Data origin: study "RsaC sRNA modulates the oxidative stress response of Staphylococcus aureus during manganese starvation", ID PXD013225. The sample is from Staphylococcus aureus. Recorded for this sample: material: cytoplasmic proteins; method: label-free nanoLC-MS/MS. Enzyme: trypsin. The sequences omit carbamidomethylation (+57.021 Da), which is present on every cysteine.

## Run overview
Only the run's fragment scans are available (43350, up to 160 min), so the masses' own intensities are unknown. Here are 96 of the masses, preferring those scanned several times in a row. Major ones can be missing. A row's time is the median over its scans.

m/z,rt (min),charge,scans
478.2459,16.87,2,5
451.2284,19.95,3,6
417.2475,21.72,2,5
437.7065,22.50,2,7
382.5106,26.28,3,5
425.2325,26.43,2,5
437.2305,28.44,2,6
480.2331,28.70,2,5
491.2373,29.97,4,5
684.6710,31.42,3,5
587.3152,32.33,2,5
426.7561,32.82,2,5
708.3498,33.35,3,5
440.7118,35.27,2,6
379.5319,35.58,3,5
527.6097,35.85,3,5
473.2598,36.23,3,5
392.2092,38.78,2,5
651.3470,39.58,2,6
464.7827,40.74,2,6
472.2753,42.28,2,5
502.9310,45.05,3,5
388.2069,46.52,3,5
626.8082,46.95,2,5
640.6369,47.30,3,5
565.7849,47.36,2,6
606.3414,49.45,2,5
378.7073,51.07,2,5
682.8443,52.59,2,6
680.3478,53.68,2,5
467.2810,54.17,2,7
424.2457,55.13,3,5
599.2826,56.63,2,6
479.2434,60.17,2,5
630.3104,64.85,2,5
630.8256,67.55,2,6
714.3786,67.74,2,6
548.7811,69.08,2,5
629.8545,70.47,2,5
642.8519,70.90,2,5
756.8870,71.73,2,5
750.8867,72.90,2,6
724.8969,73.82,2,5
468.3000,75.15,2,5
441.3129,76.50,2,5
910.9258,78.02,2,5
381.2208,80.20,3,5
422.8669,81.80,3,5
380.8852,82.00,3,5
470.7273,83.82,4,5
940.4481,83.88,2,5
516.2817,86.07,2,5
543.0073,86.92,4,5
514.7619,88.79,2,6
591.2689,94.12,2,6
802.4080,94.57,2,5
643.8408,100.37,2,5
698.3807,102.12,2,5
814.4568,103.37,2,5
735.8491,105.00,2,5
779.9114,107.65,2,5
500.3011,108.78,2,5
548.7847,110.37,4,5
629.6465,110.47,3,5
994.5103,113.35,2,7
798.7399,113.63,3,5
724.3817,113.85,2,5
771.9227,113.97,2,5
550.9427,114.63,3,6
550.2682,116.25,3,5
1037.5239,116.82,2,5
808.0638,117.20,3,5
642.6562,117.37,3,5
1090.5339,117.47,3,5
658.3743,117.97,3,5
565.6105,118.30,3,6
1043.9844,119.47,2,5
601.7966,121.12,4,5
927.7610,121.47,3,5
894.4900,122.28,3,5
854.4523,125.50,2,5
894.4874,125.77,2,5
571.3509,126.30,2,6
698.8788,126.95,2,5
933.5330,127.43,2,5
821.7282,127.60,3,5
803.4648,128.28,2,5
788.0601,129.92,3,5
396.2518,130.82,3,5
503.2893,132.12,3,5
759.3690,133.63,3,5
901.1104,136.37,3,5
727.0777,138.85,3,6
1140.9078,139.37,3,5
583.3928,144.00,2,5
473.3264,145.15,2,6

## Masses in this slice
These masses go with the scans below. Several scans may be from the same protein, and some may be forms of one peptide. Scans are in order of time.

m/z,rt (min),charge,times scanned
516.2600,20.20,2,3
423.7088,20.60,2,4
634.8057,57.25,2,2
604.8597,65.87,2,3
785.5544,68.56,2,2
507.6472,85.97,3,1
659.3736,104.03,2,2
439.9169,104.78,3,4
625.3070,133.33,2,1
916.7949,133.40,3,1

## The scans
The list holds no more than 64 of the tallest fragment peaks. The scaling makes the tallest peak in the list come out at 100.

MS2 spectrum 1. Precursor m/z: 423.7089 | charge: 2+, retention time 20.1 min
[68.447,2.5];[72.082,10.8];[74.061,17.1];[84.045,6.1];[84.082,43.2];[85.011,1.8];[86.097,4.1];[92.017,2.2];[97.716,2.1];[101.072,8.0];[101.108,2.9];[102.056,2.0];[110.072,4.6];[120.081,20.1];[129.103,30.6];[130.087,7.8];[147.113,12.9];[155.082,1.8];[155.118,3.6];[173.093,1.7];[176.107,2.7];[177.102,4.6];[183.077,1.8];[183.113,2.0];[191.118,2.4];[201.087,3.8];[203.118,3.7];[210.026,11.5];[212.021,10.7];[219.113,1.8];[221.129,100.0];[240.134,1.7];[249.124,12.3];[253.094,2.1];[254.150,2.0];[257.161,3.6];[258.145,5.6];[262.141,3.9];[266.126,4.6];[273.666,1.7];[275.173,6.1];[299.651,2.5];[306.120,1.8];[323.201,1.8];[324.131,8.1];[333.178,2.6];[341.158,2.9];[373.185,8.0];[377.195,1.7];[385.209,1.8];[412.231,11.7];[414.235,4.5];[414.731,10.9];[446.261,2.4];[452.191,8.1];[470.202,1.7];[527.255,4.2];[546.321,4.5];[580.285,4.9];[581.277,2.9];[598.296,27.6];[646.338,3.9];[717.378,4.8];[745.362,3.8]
Peptide: TFADHQK
Match confidence: 99%
Could also be: none
Source protein: DEAD-box ATP-dependent RNA helicase CshA (cshA, Q99SH6)
Marked peaks:
- 147.113: y1
- 275.173: y2
- 412.231: y3
- 527.255: y4
- 598.296: y5
- 299.651: y5++
- 745.362: y6
- 373.185: y6++
- 249.124: b2
- 129.103: y1-H2O
- 130.087: y1-NH3
- 257.161: y2-H2O
- 258.145: y2-NH3
- 580.285: y5-H2O
- 74.061: a1
- 221.129: a2
- 191.118: int(FA-CO)
- 219.113: int(FA)
- 253.094: int(DH)
- 266.126: int(HQ)
- 324.131: int(ADH)
- 452.191: int(ADHQ)
- 84.045: immonium Q-NH3
- 84.082: immonium K-NH3
- 101.072: immonium Q
- 101.108: immonium K
- 110.072: immonium H
- 120.081: immonium F

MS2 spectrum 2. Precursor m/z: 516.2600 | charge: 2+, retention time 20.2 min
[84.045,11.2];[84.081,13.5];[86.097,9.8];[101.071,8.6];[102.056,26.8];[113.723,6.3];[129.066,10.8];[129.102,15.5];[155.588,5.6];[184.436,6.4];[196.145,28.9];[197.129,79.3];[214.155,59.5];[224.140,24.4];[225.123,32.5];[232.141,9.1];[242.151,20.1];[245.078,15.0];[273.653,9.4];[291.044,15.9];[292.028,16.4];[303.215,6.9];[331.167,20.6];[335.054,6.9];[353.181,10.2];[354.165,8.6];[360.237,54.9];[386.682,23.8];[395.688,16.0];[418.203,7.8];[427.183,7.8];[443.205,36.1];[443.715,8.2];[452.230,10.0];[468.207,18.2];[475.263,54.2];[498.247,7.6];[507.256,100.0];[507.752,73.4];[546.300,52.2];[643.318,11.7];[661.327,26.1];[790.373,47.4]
Peptide: QIEDAN[Deamidated]GRK
Match confidence: 99%
Could also be: none
Source protein: DEAD-box ATP-dependent RNA helicase CshA (cshA, Q99SH6)
Marked peaks:
- 303.215: y2
- 360.237: y3
- 475.263: y4
- 546.300: y5
- 273.653: y5++
- 661.327: y6
- 331.167: y6++
- 790.373: y7
- 395.688: y7++
- 452.230: y8++
- 242.151: b2
- 443.205: b8++
- 129.102: y1-H2O
- 643.318: y6-H2O
- 386.682: y7-H2O++
- 443.715: y8-NH3++
- 224.140: b2-H2O
- 225.123: b2-NH3
- 353.181: b3-H2O
- 354.165: b3-NH3
- 468.207: b4-H2O
- 101.071: a1
- 214.155: a2
- 507.256: parent-H2O++
- 507.752: parent-NH3++
- 245.078: int(ED)
- 84.045: immonium E-H2O
- 84.081: immonium K-NH3
- 86.097: immonium L/I
- 102.056: immonium E

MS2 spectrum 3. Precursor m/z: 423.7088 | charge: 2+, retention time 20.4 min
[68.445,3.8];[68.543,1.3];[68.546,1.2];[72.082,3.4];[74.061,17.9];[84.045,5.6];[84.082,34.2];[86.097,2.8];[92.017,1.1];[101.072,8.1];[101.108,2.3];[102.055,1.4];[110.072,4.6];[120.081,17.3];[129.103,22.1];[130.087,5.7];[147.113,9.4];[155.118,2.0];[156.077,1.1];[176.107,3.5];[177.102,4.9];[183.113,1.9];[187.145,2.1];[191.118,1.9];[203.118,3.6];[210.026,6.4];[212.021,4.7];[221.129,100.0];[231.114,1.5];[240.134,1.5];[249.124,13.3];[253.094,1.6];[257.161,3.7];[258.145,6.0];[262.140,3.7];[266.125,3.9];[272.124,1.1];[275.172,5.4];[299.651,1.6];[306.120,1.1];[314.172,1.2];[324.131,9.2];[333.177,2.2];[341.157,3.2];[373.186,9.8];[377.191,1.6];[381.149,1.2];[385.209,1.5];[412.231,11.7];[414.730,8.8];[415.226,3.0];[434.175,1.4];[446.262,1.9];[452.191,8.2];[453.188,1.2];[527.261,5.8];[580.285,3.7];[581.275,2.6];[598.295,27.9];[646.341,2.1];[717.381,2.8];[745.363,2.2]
The same precursor as scan 1 and at about the same time. Shared peaks include scan 1's y1, y2, y3, y4, y5, y5++, y6 and y6++.
Peptide: TFADHQK
Match confidence: 99%
Could also be: none
Source protein: DEAD-box ATP-dependent RNA helicase CshA (cshA, Q99SH6)
Marked peaks:
- 147.113: y1
- 275.172: y2
- 412.231: y3
- 527.261: y4
- 598.295: y5
- 299.651: y5++
- 745.363: y6
- 373.186: y6++
- 249.124: b2
- 129.103: y1-H2O
- 130.087: y1-NH3
- 257.161: y2-H2O
- 258.145: y2-NH3
- 580.285: y5-H2O
- 231.114: b2-H2O
- 74.061: a1
- 221.129: a2
- 253.094: int(DH)
- 266.125: int(HQ)
- 324.131: int(ADH)
- 381.149: int(DHQ)
- 452.191: int(ADHQ)
- 84.045: immonium Q-NH3
- 84.082: immonium K-NH3
- 101.072: immonium Q
- 101.108: immonium K
- 110.072: immonium H
- 120.081: immonium F

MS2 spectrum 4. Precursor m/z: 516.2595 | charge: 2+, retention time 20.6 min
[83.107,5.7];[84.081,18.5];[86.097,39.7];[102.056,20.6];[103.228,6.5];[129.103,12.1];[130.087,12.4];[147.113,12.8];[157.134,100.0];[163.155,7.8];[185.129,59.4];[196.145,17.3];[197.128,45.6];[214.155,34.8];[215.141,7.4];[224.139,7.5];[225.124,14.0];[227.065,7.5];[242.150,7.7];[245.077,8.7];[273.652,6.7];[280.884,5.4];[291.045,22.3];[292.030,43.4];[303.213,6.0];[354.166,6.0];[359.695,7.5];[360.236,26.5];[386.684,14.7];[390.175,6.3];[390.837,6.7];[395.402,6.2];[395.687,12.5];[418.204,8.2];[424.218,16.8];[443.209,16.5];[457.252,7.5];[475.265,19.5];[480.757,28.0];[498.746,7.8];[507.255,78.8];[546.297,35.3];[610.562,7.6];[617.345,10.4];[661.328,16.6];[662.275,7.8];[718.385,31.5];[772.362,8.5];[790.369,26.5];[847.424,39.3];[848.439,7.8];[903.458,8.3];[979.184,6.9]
Same precursor as scan 2 and at about the same time. The peaks in common include that scan's y2, y3, y4, y5, y5++, y6, y7 and y7++.
Peptide: QIEDAN[Deamidated]GRK
Match confidence: 99%
Could also be: none
Source protein: DEAD-box ATP-dependent RNA helicase CshA (cshA, Q99SH6)
Marked peaks:
- 147.113: y1
- 303.213: y2
- 360.236: y3
- 475.265: y4
- 546.297: y5
- 273.652: y5++
- 661.328: y6
- 790.369: y7
- 395.687: y7++
- 903.458: y8
- 242.150: b2
- 443.209: b8++
- 129.103: y1-H2O
- 130.087: y1-NH3
- 457.252: y4-H2O
- 772.362: y7-H2O
- 386.684: y7-H2O++
- 224.139: b2-H2O
- 225.124: b2-NH3
- 354.166: b3-NH3
- 214.155: a2
- 507.255: parent-H2O++
- 227.065: int(ED-H2O)
- 245.077: int(ED)
- 84.081: immonium K-NH3
- 86.097: immonium L/I
- 102.056: immonium E

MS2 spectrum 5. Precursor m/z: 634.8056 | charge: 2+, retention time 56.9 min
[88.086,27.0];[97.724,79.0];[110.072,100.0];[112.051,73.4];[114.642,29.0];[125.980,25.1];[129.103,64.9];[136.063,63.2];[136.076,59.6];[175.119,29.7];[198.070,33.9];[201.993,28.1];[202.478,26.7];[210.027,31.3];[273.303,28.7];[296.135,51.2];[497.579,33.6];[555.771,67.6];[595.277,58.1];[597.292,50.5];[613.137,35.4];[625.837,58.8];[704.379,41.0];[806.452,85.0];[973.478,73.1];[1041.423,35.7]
Peptide: no peptide assigned

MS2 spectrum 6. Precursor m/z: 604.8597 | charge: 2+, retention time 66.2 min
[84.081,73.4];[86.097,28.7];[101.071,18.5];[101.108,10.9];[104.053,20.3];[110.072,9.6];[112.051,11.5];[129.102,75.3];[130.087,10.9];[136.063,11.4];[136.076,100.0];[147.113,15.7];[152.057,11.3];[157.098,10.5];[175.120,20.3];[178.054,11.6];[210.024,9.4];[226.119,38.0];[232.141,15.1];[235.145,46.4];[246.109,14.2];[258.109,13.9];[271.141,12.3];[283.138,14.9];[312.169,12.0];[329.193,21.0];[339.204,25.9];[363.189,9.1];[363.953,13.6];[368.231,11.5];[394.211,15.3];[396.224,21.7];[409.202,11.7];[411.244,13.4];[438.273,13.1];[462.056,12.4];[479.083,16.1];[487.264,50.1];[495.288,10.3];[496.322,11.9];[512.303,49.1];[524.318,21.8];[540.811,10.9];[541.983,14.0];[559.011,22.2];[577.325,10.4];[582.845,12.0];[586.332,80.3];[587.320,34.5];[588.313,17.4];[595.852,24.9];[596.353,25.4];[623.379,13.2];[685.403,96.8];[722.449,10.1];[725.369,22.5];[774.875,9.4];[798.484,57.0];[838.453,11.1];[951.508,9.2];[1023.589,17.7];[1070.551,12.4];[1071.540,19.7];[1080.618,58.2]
Peptide: KGPQIVVGTPGR
Match confidence: 99%
Could also be: none
Source protein: DEAD-box ATP-dependent RNA helicase CshA (cshA, Q99SH6)
Marked peaks:
- 175.120: y1
- 232.141: y2
- 329.193: y3
- 487.264: y5
- 586.332: y6
- 685.403: y7
- 798.484: y8
- 1023.589: y10
- 512.303: y10++
- 1080.618: y11
- 540.811: y11++
- 524.318: b5
- 623.379: b6
- 722.449: b7
- 312.169: y3-NH3
- 394.211: b4-NH3
- 101.108: a1
- 496.322: a5
- 595.852: parent-H2O++
- 596.353: parent-NH3++
- 129.102: int(VG-CO)
- 157.098: int(VG)
- 226.119: int(PQ)
- 339.204: int(PQI)
- 396.224: int(GPQI)
- 438.273: int(PQIV)
- 84.081: immonium K-NH3
- 86.097: immonium L/I
- 101.071: immonium Q

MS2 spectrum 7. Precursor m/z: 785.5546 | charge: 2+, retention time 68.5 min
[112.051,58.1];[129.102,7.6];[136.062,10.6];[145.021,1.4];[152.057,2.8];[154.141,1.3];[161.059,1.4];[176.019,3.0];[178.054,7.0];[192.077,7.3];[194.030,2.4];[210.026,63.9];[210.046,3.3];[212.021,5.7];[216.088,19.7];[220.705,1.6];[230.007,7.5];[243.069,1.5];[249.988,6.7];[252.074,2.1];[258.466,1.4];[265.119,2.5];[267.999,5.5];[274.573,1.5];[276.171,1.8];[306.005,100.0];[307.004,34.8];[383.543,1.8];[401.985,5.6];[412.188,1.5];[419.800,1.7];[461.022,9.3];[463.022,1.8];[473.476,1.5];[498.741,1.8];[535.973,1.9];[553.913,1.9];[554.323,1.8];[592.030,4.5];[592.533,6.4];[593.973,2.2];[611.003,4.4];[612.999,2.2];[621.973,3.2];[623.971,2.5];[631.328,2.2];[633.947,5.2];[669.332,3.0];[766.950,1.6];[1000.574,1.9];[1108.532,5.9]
Peptide: no reliable match

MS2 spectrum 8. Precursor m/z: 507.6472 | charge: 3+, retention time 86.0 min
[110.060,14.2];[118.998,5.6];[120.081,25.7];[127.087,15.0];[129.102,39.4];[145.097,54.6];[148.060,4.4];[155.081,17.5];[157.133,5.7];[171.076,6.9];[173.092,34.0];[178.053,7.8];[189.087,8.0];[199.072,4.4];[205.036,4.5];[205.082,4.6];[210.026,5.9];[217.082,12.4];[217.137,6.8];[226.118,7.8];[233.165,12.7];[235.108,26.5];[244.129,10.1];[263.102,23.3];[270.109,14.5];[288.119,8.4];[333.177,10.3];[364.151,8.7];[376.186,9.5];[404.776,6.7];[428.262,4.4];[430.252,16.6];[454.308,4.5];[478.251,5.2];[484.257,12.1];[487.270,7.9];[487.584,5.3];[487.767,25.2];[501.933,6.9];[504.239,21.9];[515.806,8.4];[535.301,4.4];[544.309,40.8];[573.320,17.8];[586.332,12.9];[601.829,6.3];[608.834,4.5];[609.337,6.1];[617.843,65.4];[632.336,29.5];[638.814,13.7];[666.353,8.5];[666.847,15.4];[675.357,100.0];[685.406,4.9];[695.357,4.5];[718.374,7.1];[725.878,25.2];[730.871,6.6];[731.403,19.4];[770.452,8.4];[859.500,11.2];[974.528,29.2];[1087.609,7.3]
Compared with scan 6, this peptide measures about 312.21 Da heavier. The peaks in common include scan 6's y5, y6 and y7.
Peptide: ALKKGPQIVVGTPGR
Match confidence: 60%
Could also be: anything else, probability 40%
Source protein: DEAD-box ATP-dependent RNA helicase CshA (cshA, Q99SH6), if the peptide is right
Marked peaks:
- 487.270: y5
- 586.332: y6
- 685.406: y7
- 157.133: a2

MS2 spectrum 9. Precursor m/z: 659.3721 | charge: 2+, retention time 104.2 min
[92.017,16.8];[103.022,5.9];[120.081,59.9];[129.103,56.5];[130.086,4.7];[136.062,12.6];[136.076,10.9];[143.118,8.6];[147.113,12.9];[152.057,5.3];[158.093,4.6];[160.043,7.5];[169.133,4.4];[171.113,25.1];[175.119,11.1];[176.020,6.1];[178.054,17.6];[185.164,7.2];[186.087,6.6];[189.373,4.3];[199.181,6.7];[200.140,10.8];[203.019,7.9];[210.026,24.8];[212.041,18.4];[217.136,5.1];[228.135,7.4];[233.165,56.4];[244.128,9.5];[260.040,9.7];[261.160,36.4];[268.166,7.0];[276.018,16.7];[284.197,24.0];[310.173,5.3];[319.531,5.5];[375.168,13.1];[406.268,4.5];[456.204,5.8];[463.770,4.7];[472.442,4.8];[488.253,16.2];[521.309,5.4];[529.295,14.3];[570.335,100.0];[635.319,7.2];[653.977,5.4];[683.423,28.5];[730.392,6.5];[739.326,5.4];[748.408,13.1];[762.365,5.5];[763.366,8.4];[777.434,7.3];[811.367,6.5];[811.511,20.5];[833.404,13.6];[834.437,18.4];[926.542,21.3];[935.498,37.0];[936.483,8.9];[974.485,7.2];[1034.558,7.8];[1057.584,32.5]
Peptide: FIMDKIPAVQR
Match confidence: 99%
Could also be: none
Source protein: DEAD-box ATP-dependent RNA helicase CshA (cshA, Q99SH6)
Marked peaks:
- 175.119: y1
- 570.335: y5
- 683.423: y6
- 811.511: y7
- 926.542: y8
- 463.770: y8++
- 1057.584: y9
- 529.295: y9++
- 261.160: b2
- 635.319: b5
- 748.408: b6
- 158.093: y1-NH3
- 730.392: b6-H2O
- 233.165: a2
- 143.118: int(AV-CO)
- 171.113: int(AV)
- 200.140: int(VQ-CO)
- 228.135: int(VQ)
- 244.128: int(DK)
- 268.166: int(PAV)
- 375.168: int(MDK)
- 488.253: int(IMDK)
- 120.081: immonium F

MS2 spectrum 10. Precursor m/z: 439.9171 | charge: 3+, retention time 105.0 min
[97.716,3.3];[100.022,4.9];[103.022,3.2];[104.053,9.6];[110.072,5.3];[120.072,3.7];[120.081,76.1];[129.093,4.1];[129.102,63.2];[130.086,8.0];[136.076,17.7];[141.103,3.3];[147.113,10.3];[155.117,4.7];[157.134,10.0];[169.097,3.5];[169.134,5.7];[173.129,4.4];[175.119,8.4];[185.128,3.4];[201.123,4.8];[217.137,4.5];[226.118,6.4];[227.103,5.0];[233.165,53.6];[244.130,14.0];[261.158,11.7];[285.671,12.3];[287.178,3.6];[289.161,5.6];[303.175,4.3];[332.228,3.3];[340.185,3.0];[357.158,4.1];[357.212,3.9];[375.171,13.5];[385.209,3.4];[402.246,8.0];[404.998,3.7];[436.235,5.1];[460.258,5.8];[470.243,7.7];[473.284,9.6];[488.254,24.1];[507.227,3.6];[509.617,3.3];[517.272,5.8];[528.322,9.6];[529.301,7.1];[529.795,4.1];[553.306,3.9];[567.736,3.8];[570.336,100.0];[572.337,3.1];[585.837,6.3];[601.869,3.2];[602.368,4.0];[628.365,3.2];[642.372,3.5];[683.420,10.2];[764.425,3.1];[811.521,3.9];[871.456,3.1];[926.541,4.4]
The same neutral mass as scan 9, at another charge. Shared peaks include scan 9's b2, y1, y5, y6, y7 and y8.
Peptide: FIMDKIPAVQR
Match confidence: 99%
Could also be: none
Source protein: DEAD-box ATP-dependent RNA helicase CshA (cshA, Q99SH6)
Marked peaks:
- 175.119: y1
- 303.175: y2
- 402.246: y3
- 473.284: y4
- 570.336: y5
- 285.671: y5++
- 683.420: y6
- 811.521: y7
- 926.541: y8
- 585.837: y10++
- 261.158: b2
- 507.227: b4
- 553.306: y5-NH3
- 233.165: a2
- 141.103: int(PA-CO)
- 169.097: int(PA)
- 244.130: int(DK)
- 357.212: int(DKI)
- 375.171: int(MDK)
- 488.254: int(IMDK)
- 104.053: immonium M
- 120.081: immonium F

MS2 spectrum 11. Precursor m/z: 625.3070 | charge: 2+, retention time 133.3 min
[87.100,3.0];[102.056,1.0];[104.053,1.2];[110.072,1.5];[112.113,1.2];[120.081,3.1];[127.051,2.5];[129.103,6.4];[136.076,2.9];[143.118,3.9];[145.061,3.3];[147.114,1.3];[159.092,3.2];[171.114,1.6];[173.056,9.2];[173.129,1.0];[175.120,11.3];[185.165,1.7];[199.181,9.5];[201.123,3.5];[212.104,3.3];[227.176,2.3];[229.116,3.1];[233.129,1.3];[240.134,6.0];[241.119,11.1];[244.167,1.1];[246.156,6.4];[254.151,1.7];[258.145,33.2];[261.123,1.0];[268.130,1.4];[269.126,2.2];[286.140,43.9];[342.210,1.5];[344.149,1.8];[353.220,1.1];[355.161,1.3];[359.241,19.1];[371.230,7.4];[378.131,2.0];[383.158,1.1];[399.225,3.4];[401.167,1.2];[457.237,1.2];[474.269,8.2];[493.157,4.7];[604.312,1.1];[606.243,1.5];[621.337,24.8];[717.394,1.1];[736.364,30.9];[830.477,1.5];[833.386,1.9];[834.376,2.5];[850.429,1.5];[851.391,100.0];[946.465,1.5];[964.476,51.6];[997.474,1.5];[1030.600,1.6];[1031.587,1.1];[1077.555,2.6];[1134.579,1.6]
Peptide: not identified

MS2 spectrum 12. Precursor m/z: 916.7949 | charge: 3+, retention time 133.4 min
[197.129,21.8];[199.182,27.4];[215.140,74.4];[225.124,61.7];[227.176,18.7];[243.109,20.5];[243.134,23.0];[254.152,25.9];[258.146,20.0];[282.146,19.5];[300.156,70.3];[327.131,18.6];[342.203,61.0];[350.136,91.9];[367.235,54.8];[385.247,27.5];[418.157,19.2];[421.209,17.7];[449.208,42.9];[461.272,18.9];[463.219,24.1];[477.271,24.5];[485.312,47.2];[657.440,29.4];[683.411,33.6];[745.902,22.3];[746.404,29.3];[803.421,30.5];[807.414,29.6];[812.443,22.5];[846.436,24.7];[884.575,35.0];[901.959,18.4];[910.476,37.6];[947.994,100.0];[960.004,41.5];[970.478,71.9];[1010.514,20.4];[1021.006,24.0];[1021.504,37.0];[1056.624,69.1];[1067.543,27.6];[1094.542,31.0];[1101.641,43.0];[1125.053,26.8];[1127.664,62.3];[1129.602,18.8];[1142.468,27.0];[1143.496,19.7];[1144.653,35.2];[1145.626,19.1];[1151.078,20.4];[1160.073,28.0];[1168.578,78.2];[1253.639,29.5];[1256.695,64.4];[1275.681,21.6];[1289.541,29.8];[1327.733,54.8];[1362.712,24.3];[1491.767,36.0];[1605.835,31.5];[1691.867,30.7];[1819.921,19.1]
Peptide: ELGISDNTVQSLESMGFKEPTPIQK
Match confidence: 99%
Could also be: none
Source protein: DEAD-box ATP-dependent RNA helicase CshA (cshA, Q99SH6)
Marked peaks:
- 485.312: y4
- 683.411: y6
- 342.203: y6++
- 812.443: y7
- 1144.653: y10
- 1275.681: y11
- 1362.712: y12
- 1491.767: y13
- 1691.867: y15
- 846.436: y15++
- 1819.921: y16
- 910.476: y16++
- 960.004: y17++
- 1010.514: y18++
- 1067.543: y19++
- 1125.053: y20++
- 1168.578: y21++
- 1253.639: y23++
- 243.134: b2
- 300.156: b3
- 258.146: y2-NH3
- 901.959: y16-NH3++
- 1160.073: y21-NH3++
- 225.124: b2-H2O
- 282.146: b3-H2O
- 215.140: a2
- 418.157: int(SDNT)

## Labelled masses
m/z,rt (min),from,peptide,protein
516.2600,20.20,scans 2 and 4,QIEDAN[Deamidated]GRK,cshA
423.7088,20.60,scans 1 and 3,TFADHQK,cshA
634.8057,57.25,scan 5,unknown,-
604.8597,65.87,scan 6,KGPQIVVGTPGR,cshA
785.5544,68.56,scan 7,unknown,-
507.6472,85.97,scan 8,ALKKGPQIVVGTPGR (uncertain),"cshA, if the peptide is right"
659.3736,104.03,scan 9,FIMDKIPAVQR,cshA
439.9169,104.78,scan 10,FIMDKIPAVQR,cshA
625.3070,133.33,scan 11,unknown,-
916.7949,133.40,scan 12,ELGISDNTVQSLESMGFKEPTPIQK,cshA

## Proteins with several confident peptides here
- Scans 1, 2, 3, 4, 6, 9, 10 and 12: 5 peptides of DEAD-box ATP-dependent RNA helicase CshA (cshA, Q99SH6). These scans cover residues 6-30, 118-129, 166-176, 354-362 and 500-506 of its 506 residues. Scan 8 may belong here too.